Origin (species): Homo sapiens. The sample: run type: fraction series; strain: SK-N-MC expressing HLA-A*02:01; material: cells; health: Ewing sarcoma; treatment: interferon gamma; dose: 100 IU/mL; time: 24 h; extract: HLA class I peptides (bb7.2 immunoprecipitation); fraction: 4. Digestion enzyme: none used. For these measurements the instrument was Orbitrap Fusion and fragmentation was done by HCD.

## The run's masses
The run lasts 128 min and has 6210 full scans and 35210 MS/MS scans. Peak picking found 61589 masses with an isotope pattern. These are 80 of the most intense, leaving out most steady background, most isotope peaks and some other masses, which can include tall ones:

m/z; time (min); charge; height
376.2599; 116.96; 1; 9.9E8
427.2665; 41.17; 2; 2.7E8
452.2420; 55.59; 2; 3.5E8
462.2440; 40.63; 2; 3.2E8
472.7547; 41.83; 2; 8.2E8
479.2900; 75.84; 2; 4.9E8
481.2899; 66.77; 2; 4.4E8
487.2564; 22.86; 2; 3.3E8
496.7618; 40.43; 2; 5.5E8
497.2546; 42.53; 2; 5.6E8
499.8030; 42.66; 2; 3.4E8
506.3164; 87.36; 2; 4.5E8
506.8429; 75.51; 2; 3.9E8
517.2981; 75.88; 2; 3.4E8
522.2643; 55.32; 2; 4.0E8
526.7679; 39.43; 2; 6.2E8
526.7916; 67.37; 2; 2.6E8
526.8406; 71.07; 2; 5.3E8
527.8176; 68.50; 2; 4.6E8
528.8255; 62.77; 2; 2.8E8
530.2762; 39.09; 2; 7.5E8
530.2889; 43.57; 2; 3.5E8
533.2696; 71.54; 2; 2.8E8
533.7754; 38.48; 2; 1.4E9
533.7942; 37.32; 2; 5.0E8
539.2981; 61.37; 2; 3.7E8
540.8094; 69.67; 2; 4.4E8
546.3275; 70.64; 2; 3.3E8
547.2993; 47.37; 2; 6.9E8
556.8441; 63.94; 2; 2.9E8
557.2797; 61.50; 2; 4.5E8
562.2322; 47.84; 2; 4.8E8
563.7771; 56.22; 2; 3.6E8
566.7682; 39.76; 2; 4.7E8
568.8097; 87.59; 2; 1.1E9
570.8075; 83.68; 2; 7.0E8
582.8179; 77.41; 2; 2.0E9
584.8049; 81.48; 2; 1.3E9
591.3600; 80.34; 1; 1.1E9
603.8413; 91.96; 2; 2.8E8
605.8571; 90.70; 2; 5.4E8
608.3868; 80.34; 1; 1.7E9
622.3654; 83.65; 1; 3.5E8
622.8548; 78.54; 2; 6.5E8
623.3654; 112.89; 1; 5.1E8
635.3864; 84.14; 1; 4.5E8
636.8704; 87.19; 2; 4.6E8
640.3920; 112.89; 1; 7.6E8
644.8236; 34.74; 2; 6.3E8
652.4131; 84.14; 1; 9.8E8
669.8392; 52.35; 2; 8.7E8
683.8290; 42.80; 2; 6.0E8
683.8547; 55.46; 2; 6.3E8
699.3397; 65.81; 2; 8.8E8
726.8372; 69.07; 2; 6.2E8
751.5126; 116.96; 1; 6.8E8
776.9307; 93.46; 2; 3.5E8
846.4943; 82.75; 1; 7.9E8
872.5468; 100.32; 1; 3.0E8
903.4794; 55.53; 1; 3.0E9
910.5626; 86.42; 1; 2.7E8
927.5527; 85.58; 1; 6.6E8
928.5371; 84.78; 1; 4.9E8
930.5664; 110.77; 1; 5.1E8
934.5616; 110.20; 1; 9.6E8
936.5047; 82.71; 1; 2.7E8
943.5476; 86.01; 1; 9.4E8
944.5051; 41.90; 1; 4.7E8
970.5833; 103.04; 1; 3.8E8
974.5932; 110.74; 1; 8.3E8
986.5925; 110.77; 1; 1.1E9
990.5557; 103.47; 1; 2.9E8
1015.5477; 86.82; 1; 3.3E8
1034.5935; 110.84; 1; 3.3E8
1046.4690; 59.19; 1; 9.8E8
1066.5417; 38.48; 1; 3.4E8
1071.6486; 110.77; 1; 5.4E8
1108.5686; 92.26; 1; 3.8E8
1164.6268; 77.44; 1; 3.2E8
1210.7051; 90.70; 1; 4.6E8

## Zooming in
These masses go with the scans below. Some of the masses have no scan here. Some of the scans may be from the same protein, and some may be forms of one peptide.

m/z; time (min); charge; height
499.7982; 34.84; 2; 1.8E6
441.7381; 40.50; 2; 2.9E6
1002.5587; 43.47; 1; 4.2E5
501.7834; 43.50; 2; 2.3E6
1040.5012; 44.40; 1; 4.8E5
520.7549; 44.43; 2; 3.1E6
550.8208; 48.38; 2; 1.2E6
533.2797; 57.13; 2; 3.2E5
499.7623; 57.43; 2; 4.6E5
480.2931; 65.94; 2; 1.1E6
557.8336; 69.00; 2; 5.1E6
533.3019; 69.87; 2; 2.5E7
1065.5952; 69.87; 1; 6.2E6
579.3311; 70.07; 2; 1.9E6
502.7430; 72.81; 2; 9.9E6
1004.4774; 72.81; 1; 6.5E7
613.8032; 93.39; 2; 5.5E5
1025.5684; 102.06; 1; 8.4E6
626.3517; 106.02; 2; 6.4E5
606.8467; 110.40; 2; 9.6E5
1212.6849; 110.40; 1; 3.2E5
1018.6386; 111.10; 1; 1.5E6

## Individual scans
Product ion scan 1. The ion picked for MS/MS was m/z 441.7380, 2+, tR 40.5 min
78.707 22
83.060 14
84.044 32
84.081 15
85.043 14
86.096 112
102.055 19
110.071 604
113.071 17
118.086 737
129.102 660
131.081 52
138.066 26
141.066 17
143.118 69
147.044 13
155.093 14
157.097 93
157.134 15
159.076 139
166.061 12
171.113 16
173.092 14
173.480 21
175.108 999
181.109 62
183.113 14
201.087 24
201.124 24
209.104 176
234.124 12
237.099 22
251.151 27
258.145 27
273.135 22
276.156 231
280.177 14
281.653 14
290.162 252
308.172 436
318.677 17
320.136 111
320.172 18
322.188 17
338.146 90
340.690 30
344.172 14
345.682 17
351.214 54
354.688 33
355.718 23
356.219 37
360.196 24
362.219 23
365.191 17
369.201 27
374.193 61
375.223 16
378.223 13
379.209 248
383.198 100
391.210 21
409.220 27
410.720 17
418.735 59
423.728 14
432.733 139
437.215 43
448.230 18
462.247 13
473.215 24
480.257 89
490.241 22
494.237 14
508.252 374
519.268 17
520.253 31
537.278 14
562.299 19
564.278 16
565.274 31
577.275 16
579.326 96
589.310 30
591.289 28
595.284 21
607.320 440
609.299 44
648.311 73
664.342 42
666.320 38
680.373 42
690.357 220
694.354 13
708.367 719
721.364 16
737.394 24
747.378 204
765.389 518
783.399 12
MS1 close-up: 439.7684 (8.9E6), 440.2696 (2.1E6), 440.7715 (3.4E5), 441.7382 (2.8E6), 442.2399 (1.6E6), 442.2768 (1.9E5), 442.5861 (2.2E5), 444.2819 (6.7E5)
Annotation: 118.086 y1, 175.108 y2, 276.156 y3, 375.223 y4, 171.113 b2, 308.172 b3, 379.209 b4, 508.252 b5, 607.320 b6, 708.367 b7, 354.688 b7(2+), 765.389 b8, 383.198 b8(2+), 157.097 y2-18, 258.145 y3-18, 694.354 y7-18, 290.162 b3-18, 490.241 b5-18, 589.310 b6-18, 690.357 b7-18, 345.682 b7-18(2+), 747.378 b8-18, 374.193 b8-18(2+), 143.118 a2, 280.177 a3, 351.214 a4, 480.257 a5, 579.326 a6, 680.373 a7, 737.394 a8, 432.733 precursor-18(2+), 131.081 internal TG-28, 141.066 internal TG-18, 159.076 internal TG, 173.092 internal AE-28, 181.109 internal HA-28, 183.113 internal VT-18, 201.087 internal AE, 201.124 internal VT, 209.104 internal HA, 251.151 internal LH, 320.136 internal HAE-18, 322.188 internal LHA, 338.146 internal HAE, 437.215 internal HAEV, 84.044 imm E-18, 86.096 imm L/I, 102.055 imm E, 110.071 imm H
Sequences that fit:
1. GLHAEVTGV 0.99
Protein: Calcium-transporting ATPase type 2C member 1 (ATP2C1, P98194)

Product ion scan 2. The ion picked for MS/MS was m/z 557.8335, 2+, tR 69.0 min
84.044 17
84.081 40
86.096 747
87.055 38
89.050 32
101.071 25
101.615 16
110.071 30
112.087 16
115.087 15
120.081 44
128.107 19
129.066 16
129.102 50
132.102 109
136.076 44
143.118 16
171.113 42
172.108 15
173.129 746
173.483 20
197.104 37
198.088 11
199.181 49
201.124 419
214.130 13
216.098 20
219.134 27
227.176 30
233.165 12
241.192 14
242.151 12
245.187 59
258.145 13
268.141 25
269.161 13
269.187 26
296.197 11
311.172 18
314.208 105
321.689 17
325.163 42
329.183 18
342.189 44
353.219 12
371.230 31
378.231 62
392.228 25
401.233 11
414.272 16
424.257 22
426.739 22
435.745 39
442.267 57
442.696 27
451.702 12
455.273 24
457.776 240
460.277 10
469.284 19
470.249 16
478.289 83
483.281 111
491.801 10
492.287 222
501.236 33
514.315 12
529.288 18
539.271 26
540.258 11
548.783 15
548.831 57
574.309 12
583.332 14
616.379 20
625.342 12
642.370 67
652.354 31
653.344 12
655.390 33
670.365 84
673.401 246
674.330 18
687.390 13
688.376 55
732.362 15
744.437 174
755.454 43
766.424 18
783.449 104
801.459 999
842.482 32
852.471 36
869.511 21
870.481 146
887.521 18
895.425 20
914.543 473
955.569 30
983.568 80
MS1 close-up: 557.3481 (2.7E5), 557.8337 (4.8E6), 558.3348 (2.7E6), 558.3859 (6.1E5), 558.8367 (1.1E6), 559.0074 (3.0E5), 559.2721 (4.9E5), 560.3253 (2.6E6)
Annotation: 132.102 y1, 245.187 y2, 460.277 y4, 616.379 y5, 673.401 y6, 744.437 y7, 801.459 y8, 401.233 y8(2+), 914.543 y9, 457.776 y9(2+), 514.315 y10(2+), 201.124 b2, 314.208 b3, 371.230 b4, 442.267 b5, 655.390 b7, 783.449 b8, 392.228 b8(2+), 870.481 b9, 435.745 b9(2+), 983.568 b10, 492.287 b10(2+), 227.176 y2-18, 296.197 b3-18, 353.219 b4-18, 424.257 b5-18, 766.424 b8-17, 852.471 b9-18, 426.739 b9-18(2+), 483.281 b10-18(2+), 173.129 a2, 414.272 a5, 755.454 a8, 842.482 a9, 955.569 a10, 548.831 precursor-18(2+), 129.066 internal GA, 143.118 internal LG-28, 171.113 internal LG, 198.088 internal QS-18, 214.130 internal GR, 216.098 internal QS, 242.151 internal LGA, 311.172 internal QSL-18, 329.183 internal QSL, 342.189 internal GRQ, 84.044 imm Q-17, 86.096 imm L/I, 101.071 imm Q, 112.087 imm R-17
Sequences that fit:
1. SLLGAGRQSLL 0.99
Protein: Bromodomain and WD repeat-containing protein 1 (BRWD1, Q9NSI6)

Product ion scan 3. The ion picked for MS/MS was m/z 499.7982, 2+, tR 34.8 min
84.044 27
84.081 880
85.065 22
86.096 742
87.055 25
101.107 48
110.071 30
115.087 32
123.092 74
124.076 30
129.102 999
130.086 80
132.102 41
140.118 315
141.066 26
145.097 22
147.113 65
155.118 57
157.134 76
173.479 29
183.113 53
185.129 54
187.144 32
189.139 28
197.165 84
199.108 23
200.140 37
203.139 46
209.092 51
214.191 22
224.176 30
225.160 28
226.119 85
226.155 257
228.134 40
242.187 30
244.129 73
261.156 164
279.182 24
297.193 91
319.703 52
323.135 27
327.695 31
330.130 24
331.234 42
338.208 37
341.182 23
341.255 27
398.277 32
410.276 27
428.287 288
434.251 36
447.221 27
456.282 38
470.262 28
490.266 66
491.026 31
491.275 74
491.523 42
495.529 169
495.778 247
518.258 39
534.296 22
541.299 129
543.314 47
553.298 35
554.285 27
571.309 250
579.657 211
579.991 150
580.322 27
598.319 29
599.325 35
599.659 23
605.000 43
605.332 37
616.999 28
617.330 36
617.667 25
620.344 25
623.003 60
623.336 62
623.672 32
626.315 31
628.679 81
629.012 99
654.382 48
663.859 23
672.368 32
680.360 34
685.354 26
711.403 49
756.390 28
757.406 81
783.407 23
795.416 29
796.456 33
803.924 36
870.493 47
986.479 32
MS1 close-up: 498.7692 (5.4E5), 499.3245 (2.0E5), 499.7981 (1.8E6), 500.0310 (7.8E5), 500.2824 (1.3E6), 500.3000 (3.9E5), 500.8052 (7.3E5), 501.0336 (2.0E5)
Annotation: 132.102 y1, 203.139 y2, 331.234 y3, 428.287 y4, 543.314 y5, 757.406 y7, 870.493 y8, 242.187 b2, 341.255 b3, 456.282 b4, 571.309 b5, 796.456 b7, 434.251 b8(2+), 185.129 y2-18, 410.276 y4-18, 224.176 b2-18, 225.160 b2-17, 553.298 b5-18, 554.285 b5-17, 101.107 a1, 214.191 a2, 297.193 internal PKA, 330.130 internal VDD, 341.182 internal DPK, 84.081 imm K-17, 86.096 imm L/I
Sequences that fit:
1. KIVDDPKAL 0.99
Protein: STE20/SPS1-related proline-alanine-rich protein kinase (STK39, Q9UEW8)

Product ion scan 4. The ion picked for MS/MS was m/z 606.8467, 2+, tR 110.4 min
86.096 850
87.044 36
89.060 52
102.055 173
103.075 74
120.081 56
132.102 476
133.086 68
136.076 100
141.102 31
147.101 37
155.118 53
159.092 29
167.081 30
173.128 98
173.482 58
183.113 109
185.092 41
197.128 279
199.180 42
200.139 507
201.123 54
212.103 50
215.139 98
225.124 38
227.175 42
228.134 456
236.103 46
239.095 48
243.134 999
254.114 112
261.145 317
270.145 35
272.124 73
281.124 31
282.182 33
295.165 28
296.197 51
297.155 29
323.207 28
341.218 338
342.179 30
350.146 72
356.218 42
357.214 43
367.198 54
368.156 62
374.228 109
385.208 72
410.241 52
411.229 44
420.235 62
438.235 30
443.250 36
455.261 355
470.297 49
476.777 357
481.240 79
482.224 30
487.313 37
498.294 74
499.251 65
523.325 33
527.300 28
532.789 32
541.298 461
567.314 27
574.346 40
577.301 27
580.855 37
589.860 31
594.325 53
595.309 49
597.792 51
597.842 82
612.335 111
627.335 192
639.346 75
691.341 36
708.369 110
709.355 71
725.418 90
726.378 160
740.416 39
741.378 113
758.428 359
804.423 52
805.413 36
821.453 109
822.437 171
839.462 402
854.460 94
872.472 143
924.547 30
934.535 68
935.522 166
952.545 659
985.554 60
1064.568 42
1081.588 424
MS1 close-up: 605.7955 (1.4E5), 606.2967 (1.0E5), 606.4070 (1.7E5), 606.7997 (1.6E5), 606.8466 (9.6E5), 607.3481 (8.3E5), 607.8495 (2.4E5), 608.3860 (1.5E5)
Annotation: 132.102 y1, 261.145 y2, 374.228 y3, 487.313 y4, 574.346 y5, 758.428 y7, 872.472 y8, 985.554 y9, 228.134 b2, 341.218 b3, 455.261 b4, 639.346 b6, 726.378 b7, 839.462 b8, 952.545 b9, 1081.588 b10, 243.134 y2-18, 356.218 y3-18, 740.416 y7-18, 854.460 y8-18, 323.207 b3-18, 438.235 b4-17, 708.369 b7-18, 709.355 b7-17, 821.453 b8-18, 822.437 b8-17, 934.535 b9-18, 935.522 b9-17, 1064.568 b10-17, 200.139 a2, 924.547 a9, 597.842 precursor-18(2+), 167.081 internal PS-18, 173.128 internal SL-28, 183.113 internal SL-18, 185.092 internal PS, 199.180 internal LI-28, 201.123 internal SL, 212.103 internal NP, 227.175 internal LI, 254.114 internal PSS-18, 272.124 internal PSS, 385.208 internal PSSL, 443.250 internal SLLE, 498.294 internal PSSLL, 627.335 internal PSSLLE, 86.096 imm L/I, 102.055 imm E
Sequences that fit:
1. NLINPSSLLEL 0.99
Protein: Protein SDA1 homolog (SDAD1, Q9NVU7)

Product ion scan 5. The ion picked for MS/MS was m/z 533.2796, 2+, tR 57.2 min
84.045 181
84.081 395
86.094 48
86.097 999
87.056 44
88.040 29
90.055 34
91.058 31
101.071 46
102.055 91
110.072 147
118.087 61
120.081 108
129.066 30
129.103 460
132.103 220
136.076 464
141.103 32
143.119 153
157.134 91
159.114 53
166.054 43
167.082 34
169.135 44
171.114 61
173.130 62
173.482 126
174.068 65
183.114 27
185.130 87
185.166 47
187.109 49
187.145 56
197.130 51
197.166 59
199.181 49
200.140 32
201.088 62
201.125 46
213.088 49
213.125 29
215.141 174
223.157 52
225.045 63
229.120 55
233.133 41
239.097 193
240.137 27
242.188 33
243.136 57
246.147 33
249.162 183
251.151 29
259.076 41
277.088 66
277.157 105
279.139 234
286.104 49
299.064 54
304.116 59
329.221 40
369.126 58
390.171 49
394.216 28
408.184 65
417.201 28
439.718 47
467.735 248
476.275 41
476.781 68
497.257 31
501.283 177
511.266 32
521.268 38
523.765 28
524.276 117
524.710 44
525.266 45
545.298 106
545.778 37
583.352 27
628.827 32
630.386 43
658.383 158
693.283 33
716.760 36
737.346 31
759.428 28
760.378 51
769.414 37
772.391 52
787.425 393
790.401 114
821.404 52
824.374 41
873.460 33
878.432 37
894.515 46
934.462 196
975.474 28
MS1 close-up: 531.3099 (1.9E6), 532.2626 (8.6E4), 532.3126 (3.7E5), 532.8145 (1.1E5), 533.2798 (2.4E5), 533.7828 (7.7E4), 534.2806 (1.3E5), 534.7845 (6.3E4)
Annotation: 132.103 y1, 279.139 y2, 408.184 y3, 521.268 y4, 737.346 y6, 824.374 y7, 242.188 b2, 329.221 b3, 545.298 b5, 658.383 b6, 787.425 b7, 394.216 b7(2+), 934.462 b8, 467.735 b8(2+), 215.141 y2-64, 390.171 y3-18, 760.378 y7-64, 873.460 y8-64, 769.414 b7-18, 630.386 a6, 759.428 a7, 501.283 precursor-64(2+), 524.276 precursor-18(2+), 286.104 internal SSE-18, 304.116 internal SSE, 417.201 internal ISSE, 84.045 imm E-18, 84.081 imm K-17, 86.097 imm L/I, 102.055 imm E
Sequences that fit:
1. KISSELEM(+15.99)L 0.99
Protein: Leucine zipper protein 1 (LUZP1, Q86V48)

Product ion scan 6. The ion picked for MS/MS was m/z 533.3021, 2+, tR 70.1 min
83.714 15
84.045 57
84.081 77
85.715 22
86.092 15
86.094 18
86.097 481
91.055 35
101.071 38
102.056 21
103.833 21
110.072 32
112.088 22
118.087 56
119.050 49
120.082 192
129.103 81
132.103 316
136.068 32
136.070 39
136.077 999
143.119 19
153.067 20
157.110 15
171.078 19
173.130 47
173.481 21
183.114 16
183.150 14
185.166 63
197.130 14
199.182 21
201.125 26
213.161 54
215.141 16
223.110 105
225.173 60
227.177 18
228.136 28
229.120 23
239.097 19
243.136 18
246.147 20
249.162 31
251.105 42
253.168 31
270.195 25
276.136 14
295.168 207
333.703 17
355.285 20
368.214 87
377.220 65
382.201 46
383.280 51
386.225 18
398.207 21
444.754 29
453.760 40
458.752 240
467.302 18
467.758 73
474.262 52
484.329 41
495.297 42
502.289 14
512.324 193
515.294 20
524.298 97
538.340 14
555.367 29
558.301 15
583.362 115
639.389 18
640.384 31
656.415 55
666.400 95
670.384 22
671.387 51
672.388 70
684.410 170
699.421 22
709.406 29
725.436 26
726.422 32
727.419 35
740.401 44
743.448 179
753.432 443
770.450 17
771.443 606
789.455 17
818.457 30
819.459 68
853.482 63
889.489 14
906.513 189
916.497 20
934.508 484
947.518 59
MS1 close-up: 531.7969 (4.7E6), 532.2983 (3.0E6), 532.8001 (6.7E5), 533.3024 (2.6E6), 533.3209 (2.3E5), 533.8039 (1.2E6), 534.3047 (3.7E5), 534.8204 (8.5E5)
Annotation: 132.103 y1, 295.168 y2, 382.201 y3, 270.195 b2, 383.280 b3, 512.324 b4, 583.362 b5, 684.410 b6, 771.443 b7, 386.225 b7(2+), 934.508 b8, 467.758 b8(2+), 253.168 b2-17, 495.297 b4-17, 666.400 b6-18, 333.703 b6-18(2+), 753.432 b7-18, 377.220 b7-18(2+), 916.497 b8-18, 458.752 b8-18(2+), 355.285 a3, 484.329 a4, 555.367 a5, 656.415 a6, 743.448 a7, 906.513 a8, 524.298 precursor-18(2+), 199.182 internal LL-28, 215.141 internal LE-28, 223.110 internal SY-28, 227.177 internal LL, 243.136 internal LE, 251.105 internal SY, 84.045 imm E-18, 86.097 imm L/I, 102.056 imm E, 112.088 imm R-17, 136.077 imm Y
Sequences that fit:
1. RLLEATSYL 0.99
Protein: Lysine-specific histone demethylase 1A (KDM1A, O60341)

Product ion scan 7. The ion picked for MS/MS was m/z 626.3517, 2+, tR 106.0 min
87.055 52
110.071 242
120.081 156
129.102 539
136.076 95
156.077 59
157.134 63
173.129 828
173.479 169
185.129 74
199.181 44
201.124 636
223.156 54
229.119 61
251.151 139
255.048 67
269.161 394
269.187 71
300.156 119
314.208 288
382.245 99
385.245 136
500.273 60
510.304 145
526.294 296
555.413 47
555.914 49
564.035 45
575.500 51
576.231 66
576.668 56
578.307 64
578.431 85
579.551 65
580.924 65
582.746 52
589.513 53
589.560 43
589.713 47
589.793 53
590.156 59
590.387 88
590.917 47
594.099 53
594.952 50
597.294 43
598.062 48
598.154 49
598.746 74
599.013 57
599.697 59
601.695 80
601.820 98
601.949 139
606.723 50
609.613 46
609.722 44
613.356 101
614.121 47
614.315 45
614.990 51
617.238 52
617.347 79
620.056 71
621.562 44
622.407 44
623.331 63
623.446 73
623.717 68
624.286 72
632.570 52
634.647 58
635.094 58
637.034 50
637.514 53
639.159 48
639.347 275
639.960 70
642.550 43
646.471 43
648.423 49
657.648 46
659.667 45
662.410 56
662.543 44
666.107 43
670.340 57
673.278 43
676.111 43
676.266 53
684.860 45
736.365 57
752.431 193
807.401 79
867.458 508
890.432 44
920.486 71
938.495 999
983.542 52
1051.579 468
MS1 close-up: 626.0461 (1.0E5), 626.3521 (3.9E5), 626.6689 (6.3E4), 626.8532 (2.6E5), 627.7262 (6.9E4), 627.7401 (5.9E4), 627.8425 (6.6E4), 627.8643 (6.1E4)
Annotation: 269.161 y2, 382.245 y3, 510.304 y4, 639.347 y5, 752.431 y6, 867.458 y7, 938.495 y8, 1051.579 y9, 526.294 y9(2+), 201.124 b2, 314.208 b3, 385.245 b4, 500.273 b5, 613.356 b6, 983.542 b9, 251.151 y2-18, 920.486 y8-18, 173.129 a2, 617.347 precursor-18(2+), 157.134 internal IA-28, 185.129 internal IA, 229.119 internal DL, 300.156 internal IAD, 110.071 imm H
Sequences that fit:
1. SLIADLEQLHL 0.99
Protein: Filamin-binding LIM protein 1 (FBLIM1, Q8WUP2)

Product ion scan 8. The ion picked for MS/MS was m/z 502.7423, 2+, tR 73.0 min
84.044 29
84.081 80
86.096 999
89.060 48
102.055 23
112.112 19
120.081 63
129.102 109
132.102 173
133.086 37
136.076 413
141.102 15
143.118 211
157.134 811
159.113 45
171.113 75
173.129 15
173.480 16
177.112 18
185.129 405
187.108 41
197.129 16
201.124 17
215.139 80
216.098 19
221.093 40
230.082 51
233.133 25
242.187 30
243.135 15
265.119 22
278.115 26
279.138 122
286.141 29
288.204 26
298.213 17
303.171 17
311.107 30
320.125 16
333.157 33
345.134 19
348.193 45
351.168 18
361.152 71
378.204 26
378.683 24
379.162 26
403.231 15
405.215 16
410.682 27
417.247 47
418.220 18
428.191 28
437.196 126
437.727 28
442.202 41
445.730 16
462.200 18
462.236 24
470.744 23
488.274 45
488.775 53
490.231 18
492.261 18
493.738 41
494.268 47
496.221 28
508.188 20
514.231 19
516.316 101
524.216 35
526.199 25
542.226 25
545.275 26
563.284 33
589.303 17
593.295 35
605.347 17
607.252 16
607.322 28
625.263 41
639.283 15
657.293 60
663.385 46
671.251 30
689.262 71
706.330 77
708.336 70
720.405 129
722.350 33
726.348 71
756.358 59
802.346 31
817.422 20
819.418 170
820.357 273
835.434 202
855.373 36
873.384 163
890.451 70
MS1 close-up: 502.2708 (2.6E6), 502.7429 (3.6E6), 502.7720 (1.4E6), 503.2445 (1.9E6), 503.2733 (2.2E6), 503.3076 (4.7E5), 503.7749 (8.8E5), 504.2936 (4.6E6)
Annotation: 132.102 y1, 279.138 y2, 442.202 y3, 657.293 y6, 820.357 y7, 185.129 b2, 348.193 b3, 405.215 b4, 462.236 b5, 563.284 b6, 726.348 b7, 873.384 b8, 215.139 y2-64, 378.204 y3-64, 593.295 y6-64, 639.283 y6-18, 756.358 y7-64, 802.346 y7-18, 545.275 b6-18, 708.336 b7-18, 855.373 b8-18, 157.134 a2, 470.744 precursor-64(2+), 493.738 precursor-18(2+), 216.098 internal GGT, 221.093 internal YG, 265.119 internal TY, 278.115 internal YGG, 311.107 internal YM(+15.99), 379.162 internal YGGT, 86.096 imm L/I, 136.076 imm Y
Sequences that fit:
1. AIYGGTYM(+15.99)L 0.99
Protein: Rab GDP dissociation inhibitor beta (GDI2, P50395) (or a close relative)
Further peaks fit a co-eluting peptide: GLDGFVERI (2+), giving 171.113 b2, 286.141 b3, 288.204 y2, 417.247 y3, 490.231 b5, 516.316 y4, 589.303 b6, 663.385 y5, 720.405 y6, 835.434 y7

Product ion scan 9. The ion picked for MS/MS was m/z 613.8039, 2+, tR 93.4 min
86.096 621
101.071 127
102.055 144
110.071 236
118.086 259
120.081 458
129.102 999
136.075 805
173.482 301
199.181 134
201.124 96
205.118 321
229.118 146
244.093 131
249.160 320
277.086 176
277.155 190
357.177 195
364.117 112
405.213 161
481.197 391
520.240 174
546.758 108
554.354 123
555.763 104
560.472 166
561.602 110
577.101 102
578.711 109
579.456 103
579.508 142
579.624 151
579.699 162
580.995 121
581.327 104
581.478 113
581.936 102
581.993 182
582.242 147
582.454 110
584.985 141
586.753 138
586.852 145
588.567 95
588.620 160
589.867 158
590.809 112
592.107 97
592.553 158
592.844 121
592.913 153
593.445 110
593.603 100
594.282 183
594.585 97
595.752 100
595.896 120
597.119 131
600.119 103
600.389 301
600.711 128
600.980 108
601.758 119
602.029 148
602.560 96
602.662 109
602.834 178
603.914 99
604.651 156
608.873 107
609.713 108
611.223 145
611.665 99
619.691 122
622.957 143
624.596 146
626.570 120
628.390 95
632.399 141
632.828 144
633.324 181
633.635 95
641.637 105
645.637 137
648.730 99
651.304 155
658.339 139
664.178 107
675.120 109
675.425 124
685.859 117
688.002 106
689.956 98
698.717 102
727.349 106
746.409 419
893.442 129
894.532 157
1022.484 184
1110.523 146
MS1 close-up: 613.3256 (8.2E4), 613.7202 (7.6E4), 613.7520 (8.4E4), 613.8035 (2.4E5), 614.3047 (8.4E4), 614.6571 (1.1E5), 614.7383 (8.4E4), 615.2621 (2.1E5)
Annotation: 118.086 y1, 205.118 y2, 481.197 y4, 594.282 y5, 277.155 b2, 405.213 b3, 520.240 b4, 633.324 b5, 746.409 b6, 893.442 b7, 1022.484 b8, 249.160 a2, 357.177 internal LQD, 364.117 internal M(+15.99)ES, 86.096 imm L/I, 101.071 imm Q, 102.055 imm E, 136.075 imm Y
Sequences that fit:
1. YLQDLLM(+15.99)ESV 0.99
Protein: HAUS augmin-like complex subunit 1 (HAUS1, Q96CS2)

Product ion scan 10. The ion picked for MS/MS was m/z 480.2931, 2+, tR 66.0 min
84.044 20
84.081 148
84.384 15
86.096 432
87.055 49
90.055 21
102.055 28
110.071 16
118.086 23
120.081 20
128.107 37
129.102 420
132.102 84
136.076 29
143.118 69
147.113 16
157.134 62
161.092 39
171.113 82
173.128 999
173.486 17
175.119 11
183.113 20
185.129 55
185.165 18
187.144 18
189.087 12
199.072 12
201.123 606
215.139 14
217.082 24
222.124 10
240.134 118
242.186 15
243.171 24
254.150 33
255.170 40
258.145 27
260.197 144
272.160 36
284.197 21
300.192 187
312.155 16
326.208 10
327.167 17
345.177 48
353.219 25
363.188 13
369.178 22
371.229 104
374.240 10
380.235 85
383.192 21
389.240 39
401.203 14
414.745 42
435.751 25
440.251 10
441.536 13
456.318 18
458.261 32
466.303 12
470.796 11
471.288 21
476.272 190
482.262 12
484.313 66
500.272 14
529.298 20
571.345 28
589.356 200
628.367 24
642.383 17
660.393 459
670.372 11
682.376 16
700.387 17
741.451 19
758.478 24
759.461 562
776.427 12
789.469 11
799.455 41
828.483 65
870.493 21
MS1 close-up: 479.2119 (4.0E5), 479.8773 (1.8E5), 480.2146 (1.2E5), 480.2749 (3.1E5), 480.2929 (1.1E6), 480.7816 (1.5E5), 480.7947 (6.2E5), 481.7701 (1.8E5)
Annotation: 132.102 y1, 260.197 y2, 389.240 y3, 476.272 y4, 589.356 y5, 660.393 y6, 759.461 y7, 380.235 y7(2+), 201.123 b2, 300.192 b3, 371.229 b4, 484.313 b5, 571.345 b6, 700.387 b7, 828.483 b8, 414.745 b8(2+), 242.186 y2-18, 243.171 y2-17, 458.261 y4-18, 642.383 y6-18, 741.451 y7-18, 183.113 b2-18, 353.219 b4-18, 466.303 b5-18, 682.376 b7-18, 173.128 a2, 456.318 a5, 471.288 precursor-18(2+), 143.118 internal VA-28, 157.134 internal AL-28, 171.113 internal VA, 185.129 internal AL, 189.087 internal SE-28, 199.072 internal SE-18, 217.082 internal SE, 240.134 internal EK-18, 254.150 internal ALS-18, 258.145 internal EK, 272.160 internal ALS, 284.197 internal LVA, 327.167 internal SEK-18, 345.177 internal SEK, 401.203 internal ALSE, 84.044 imm E-18, 84.081 imm K-17, 86.096 imm L/I, 102.055 imm E
Sequences that fit:
1. SLVALSEKL 0.99
Protein: HAUS augmin-like complex subunit 1 (HAUS1, Q96CS2)

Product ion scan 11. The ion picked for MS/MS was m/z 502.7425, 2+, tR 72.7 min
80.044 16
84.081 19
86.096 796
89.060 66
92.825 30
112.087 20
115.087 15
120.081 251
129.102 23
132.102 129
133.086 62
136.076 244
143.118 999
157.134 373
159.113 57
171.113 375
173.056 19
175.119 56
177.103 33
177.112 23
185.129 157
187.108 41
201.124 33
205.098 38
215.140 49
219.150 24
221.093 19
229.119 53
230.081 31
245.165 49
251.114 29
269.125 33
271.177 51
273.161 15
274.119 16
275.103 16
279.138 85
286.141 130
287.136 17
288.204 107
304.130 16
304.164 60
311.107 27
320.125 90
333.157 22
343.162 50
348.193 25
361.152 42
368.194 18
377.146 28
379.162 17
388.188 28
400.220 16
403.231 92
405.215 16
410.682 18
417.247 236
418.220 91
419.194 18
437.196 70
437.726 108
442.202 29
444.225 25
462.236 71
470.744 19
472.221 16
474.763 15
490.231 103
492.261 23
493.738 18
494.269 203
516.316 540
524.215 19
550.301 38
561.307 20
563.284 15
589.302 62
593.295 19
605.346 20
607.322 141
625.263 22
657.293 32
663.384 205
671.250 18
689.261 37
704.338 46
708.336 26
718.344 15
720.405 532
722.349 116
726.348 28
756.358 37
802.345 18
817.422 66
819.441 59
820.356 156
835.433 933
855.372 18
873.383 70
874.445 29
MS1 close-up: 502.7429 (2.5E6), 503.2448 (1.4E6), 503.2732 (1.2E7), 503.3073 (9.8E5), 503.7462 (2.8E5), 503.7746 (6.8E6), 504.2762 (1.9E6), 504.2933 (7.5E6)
The same precursor as scan 8 and at about the same time. Shared peaks include that scan's b6, b7, b8, y1, y2, y3, y6 and y7.
Annotation: 132.102 y1, 279.138 y2, 442.202 y3, 657.293 y6, 820.356 y7, 185.129 b2, 348.193 b3, 405.215 b4, 462.236 b5, 563.284 b6, 726.348 b7, 873.383 b8, 215.140 y2-64, 593.295 y6-64, 756.358 y7-64, 802.345 y7-18, 444.225 b5-18, 708.336 b7-18, 855.372 b8-18, 157.134 a2, 470.744 precursor-64(2+), 493.738 precursor-18(2+), 379.162 internal YGGT, 86.096 imm L/I, 136.076 imm Y
Sequences that fit:
1. AIYGGTYM(+15.99)L 0.99
Protein: Rab GDP dissociation inhibitor beta (GDI2, P50395) (or a close relative)
Further peaks fit a co-eluting peptide: GLDGFVERI (2+), giving 171.113 b2, 286.141 b3, 288.204 y2, 343.162 b4, 417.247 y3, 490.231 b5, 516.316 y4, 589.302 b6, 663.384 y5, 718.344 b7, 720.405 y6, 835.433 y7, 874.445 b8

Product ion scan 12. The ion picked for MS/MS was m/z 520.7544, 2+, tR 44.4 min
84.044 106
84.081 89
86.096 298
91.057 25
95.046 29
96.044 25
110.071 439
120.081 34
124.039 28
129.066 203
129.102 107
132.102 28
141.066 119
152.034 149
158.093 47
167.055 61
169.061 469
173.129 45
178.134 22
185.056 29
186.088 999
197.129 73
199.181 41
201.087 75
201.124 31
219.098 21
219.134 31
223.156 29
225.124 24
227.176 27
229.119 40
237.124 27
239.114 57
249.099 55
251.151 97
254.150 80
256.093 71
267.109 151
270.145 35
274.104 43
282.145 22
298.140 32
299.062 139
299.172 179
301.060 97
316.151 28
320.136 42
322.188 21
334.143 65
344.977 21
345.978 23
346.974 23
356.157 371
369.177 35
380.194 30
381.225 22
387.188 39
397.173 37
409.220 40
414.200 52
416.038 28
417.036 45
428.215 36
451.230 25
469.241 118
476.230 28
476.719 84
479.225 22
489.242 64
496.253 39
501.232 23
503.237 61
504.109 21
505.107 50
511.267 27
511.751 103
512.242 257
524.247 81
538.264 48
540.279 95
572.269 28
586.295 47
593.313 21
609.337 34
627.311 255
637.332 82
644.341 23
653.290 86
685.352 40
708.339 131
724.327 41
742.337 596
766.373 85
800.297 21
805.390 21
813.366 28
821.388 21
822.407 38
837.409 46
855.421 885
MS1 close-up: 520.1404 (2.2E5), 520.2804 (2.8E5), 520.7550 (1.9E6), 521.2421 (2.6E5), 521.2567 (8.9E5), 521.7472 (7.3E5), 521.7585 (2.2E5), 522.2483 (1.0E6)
Annotation: 219.098 y2, 356.157 y3, 469.241 y4, 540.279 y5, 627.311 y6, 742.337 y7, 855.421 y8, 428.215 y8(2+), 186.088 b2, 299.172 b3, 414.200 b4, 501.232 b5, 572.269 b6, 685.352 b7, 822.407 b8, 476.230 b9(2+), 201.087 y2-18, 451.230 y4-18, 724.327 y7-18, 837.409 y8-18, 169.061 b2-17, 282.145 b3-17, 397.173 b4-17, 805.390 b8-17, 158.093 a2, 511.751 precursor-18(2+), 512.242 precursor-17(2+), 201.124 internal LD-28, 223.156 internal LH-28, 229.119 internal LD, 239.114 internal HE-28, 249.099 internal HE-18, 251.151 internal LH, 256.093 internal DSA-18, 267.109 internal HE, 274.104 internal DSA, 298.140 internal LDS-18, 316.151 internal LDS, 322.188 internal ALH, 380.194 internal LHE, 387.188 internal LDSA, 409.220 internal SALH, 84.044 imm E-18, 86.096 imm L/I, 110.071 imm H
Sequences that fit:
1. GQLDSALHEA 0.99
Protein: M-phase phosphoprotein 9 (MPHOSPH9, Q99550)

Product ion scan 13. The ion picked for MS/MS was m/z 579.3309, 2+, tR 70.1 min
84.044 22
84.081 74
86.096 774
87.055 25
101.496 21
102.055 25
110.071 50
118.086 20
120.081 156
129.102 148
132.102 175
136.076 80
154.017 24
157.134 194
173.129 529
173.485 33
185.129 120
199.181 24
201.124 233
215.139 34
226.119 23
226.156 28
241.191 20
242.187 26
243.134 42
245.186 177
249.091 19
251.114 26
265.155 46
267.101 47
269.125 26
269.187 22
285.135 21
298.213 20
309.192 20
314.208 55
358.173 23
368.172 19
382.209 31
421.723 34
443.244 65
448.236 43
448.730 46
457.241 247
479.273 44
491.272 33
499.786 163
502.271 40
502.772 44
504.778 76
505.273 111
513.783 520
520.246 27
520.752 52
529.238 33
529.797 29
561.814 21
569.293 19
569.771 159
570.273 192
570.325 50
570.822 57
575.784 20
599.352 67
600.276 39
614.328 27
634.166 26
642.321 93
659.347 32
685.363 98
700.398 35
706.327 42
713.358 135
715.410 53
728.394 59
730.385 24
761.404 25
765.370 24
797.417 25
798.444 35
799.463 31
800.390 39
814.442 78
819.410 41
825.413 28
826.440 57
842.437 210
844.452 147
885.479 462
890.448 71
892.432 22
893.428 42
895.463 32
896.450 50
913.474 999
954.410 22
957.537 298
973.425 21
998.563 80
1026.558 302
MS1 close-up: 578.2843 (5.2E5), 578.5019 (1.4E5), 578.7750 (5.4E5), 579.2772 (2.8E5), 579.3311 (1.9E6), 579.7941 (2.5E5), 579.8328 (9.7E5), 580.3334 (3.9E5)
Annotation: 132.102 y1, 245.186 y2, 715.410 y6, 844.452 y7, 957.537 y8, 479.273 y8(2+), 201.124 b2, 314.208 b3, 599.352 b5, 728.394 b6, 842.437 b7, 421.723 b7(2+), 913.474 b8, 457.241 b8(2+), 1026.558 b9, 513.783 b9(2+), 298.213 y3-18, 826.440 y7-18, 825.413 b7-17, 895.463 b8-18, 896.450 b8-17, 448.236 b8-18(2+), 448.730 b8-17(2+), 504.778 b9-18(2+), 505.273 b9-17(2+), 173.129 a2, 700.398 a6, 814.442 a7, 885.479 a8, 998.563 a9, 570.325 precursor-18(2+), 570.822 precursor-17(2+), 157.134 internal AL-28, 185.129 internal AL, 215.139 internal LE-28, 243.134 internal LE, 529.238 internal EREN, 84.044 imm E-18, 86.096 imm L/I, 87.055 imm N, 102.055 imm E
Sequences that fit:
1. SLLERENALL 0.99
Protein: TSC22 domain family protein 2 (TSC22D2, O75157)

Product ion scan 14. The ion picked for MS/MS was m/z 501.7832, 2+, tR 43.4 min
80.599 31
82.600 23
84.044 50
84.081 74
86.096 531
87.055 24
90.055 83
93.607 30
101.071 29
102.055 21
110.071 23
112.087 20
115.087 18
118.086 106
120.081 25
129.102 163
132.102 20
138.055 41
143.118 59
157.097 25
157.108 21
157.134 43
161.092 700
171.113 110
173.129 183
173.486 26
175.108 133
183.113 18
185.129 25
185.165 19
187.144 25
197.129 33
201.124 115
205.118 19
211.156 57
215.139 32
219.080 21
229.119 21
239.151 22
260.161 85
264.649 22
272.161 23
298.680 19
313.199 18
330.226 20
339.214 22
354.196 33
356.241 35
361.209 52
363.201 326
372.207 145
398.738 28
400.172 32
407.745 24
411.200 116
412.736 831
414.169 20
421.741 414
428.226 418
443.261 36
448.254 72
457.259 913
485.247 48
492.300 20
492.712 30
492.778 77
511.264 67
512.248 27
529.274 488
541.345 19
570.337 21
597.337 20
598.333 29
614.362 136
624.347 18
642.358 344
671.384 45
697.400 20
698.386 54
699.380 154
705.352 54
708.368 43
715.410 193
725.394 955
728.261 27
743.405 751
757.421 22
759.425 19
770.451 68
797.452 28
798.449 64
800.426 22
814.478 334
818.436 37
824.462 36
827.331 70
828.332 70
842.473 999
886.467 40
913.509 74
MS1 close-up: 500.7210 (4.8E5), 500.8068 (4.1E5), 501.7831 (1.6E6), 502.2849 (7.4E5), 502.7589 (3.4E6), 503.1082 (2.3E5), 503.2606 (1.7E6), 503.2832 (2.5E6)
Annotation: 90.055 y1, 161.092 y2, 260.161 y3, 361.209 y4, 313.199 b3, 428.226 b4, 529.274 b5, 642.358 b6, 743.405 b7, 372.207 b7(2+), 842.473 b8, 421.741 b8(2+), 913.509 b9, 457.259 b9(2+), 239.151 b2-17, 411.200 b4-17, 511.264 b5-18, 512.248 b5-17, 624.347 b6-18, 725.394 b7-18, 363.201 b7-18(2+), 824.462 b8-18, 412.736 b8-18(2+), 448.254 b9-18(2+), 614.362 a6, 715.410 a7, 814.478 a8, 492.778 precursor-18(2+), 129.102 internal VG-28, 143.118 internal VA-28, 157.097 internal VG, 171.113 internal VA, 173.129 internal TV-28, 183.113 internal TV-18, 187.144 internal TI-28, 197.129 internal TI-18, 201.124 internal TV, 215.139 internal TI, 272.161 internal TVA, 86.096 imm L/I, 112.087 imm R-17
Sequences that fit:
1. RVGDTITVAA 0.99
Protein: Leucine zipper protein 1 (LUZP1, Q86V48)

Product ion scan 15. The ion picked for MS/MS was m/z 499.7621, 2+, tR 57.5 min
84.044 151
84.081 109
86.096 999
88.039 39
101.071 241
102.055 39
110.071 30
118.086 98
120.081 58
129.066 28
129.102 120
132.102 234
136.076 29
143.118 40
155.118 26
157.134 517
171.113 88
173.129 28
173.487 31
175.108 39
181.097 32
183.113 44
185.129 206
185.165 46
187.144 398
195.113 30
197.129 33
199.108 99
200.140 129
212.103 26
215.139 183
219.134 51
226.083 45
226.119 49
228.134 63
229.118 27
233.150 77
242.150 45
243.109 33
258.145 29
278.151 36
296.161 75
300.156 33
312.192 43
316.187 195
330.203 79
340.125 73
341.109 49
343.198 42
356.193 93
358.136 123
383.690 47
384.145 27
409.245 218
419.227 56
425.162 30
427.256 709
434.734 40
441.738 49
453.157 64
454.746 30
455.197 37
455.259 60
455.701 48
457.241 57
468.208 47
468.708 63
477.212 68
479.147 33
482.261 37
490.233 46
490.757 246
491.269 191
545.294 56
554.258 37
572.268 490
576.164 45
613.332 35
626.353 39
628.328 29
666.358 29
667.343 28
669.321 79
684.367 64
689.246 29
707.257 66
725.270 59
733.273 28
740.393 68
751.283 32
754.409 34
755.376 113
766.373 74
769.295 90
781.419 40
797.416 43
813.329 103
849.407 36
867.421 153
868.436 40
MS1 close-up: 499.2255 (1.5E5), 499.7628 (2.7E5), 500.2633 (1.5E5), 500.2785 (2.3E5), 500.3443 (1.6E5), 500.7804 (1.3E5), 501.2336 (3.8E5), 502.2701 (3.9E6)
Annotation: 132.102 y1, 233.150 y2, 330.203 y3, 427.256 y4, 215.139 b2, 343.198 b3, 457.241 b4, 572.268 b5, 669.321 b6, 766.373 b7, 867.421 b8, 312.192 y3-18, 409.245 y4-18, 197.129 b2-18, 554.258 b5-18, 849.407 b8-18, 187.144 a2, 490.757 precursor-18(2+), 171.113 internal PT-28, 181.097 internal PT-18, 195.113 internal PP, 199.108 internal PT, 242.150 internal LQ, 243.109 internal QN, 278.151 internal PPT-18, 296.161 internal PPT, 358.136 internal QND, 84.044 imm Q-17, 86.096 imm L/I, 88.039 imm D, 101.071 imm Q
Sequences that fit:
1. TLQNDPPTL 0.99
Protein: STE20/SPS1-related proline-alanine-rich protein kinase (STK39, Q9UEW8)
Further peaks fit a co-eluting peptide: NLQVTQPTV (2+), giving 118.086 y1, 219.134 y2, 228.134 b2, 316.187 y3, 356.193 b3, 455.259 b4, 545.294 y5, 684.367 b6, 781.419 b7

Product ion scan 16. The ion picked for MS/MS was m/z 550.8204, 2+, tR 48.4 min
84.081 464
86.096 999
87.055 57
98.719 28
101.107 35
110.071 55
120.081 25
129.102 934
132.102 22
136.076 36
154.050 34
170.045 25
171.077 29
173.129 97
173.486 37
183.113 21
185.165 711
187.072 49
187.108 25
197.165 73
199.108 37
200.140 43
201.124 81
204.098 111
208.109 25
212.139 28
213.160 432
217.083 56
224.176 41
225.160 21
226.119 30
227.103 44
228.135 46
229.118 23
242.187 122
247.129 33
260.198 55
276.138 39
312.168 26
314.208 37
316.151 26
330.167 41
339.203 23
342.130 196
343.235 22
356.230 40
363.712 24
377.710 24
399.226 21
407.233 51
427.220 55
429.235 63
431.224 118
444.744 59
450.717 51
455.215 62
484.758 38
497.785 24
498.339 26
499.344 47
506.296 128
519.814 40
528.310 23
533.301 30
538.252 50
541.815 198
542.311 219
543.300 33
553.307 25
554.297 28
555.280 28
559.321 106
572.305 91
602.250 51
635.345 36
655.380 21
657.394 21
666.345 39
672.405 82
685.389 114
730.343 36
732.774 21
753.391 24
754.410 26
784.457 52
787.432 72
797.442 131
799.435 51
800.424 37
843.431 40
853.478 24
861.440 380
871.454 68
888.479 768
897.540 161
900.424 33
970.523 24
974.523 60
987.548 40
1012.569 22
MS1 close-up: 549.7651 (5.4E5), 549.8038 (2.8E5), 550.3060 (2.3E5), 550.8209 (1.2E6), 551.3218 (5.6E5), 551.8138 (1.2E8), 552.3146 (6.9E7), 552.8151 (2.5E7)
Annotation: 204.098 y2, 431.224 y4, 559.321 y5, 672.405 y6, 787.432 y7, 888.479 y8, 444.744 y8(2+), 987.548 y9, 213.160 b2, 314.208 b3, 429.235 b4, 784.457 b7, 897.540 b8, 506.296 b9(2+), 187.072 y2-17, 655.380 y6-17, 871.454 y8-17, 970.523 y9-17, 497.785 b9-17(2+), 185.165 a2, 541.815 precursor-18(2+), 173.129 internal VT-28, 183.113 internal VT-18, 200.140 internal NI-28, 201.124 internal VT, 217.083 internal TD, 228.135 internal NI, 229.118 internal DI, 316.151 internal VTD, 330.167 internal TDI, 356.230 internal IKN, 84.081 imm K-17, 86.096 imm L/I, 87.055 imm N, 101.107 imm K
Sequences that fit:
1. IVTDIKNINA 0.99
Protein: Protein SDA1 homolog (SDAD1, Q9NVU7)
Further peaks fit a co-eluting peptide: KLPEDIM(+15.99)KL (2+), giving 132.102 y1, 242.187 b2, 260.198 y2, 407.233 y3, 635.345 y5, 843.431 b7, 861.440 y7, 974.523 y8

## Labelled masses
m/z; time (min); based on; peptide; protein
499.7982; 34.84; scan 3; KIVDDPKAL; STK39
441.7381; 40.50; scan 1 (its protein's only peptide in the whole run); GLHAEVTGV; ATP2C1 (rests on one peptide)
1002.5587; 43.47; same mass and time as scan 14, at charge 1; RVGDTITVAA; LUZP1
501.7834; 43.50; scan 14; RVGDTITVAA; LUZP1
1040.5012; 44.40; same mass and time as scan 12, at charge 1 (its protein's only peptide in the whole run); GQLDSALHEA; MPHOSPH9 (rests on one peptide)
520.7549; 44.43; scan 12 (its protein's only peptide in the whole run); GQLDSALHEA; MPHOSPH9 (rests on one peptide)
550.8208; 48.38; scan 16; IVTDIKNINA; SDAD1
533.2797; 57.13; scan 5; KISSELEM(+15.99)L; LUZP1
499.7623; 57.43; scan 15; TLQNDPPTL; STK39
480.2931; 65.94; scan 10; SLVALSEKL; HAUS1
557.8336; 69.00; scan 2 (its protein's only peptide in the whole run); SLLGAGRQSLL; BRWD1 (rests on one peptide)
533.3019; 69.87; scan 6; RLLEATSYL; KDM1A
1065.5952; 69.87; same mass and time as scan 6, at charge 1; RLLEATSYL; KDM1A
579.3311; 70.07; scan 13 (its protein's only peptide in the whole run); SLLERENALL; TSC22D2 (rests on one peptide)
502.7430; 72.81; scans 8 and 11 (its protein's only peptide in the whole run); AIYGGTYM(+15.99)L; GDI2 (or a close relative) (rests on one peptide)
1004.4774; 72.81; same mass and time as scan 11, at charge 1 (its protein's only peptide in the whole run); AIYGGTYM(+15.99)L; GDI2 (or a close relative) (rests on one peptide)
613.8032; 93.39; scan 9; YLQDLLM(+15.99)ESV; HAUS1
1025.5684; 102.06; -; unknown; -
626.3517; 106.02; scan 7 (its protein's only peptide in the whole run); SLIADLEQLHL; FBLIM1 (rests on one peptide)
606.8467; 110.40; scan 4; NLINPSSLLEL; SDAD1
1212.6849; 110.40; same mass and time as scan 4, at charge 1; NLINPSSLLEL; SDAD1
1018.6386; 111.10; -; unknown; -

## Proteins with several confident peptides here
- Scans 3 and 15: 2 peptides of STE20/SPS1-related proline-alanine-rich protein kinase (STK39, Q9UEW8). These scans cover residues 285-293 and 506-514 of its 545 residues.
- Scans 4 and 16: 2 peptides of Protein SDA1 homolog (SDAD1, Q9NVU7). These scans cover residues 111-121 and 141-150 of its 687 residues.
- Scans 5 and 14: 2 peptides of Leucine zipper protein 1 (LUZP1, Q86V48). These scans cover residues 150-158 and 1008-1017 of its 1076 residues.
- Scans 9 and 10: 2 peptides of HAUS augmin-like complex subunit 1 (HAUS1, Q96CS2). These scans cover residues 71-80 and 216-224 of its 278 residues.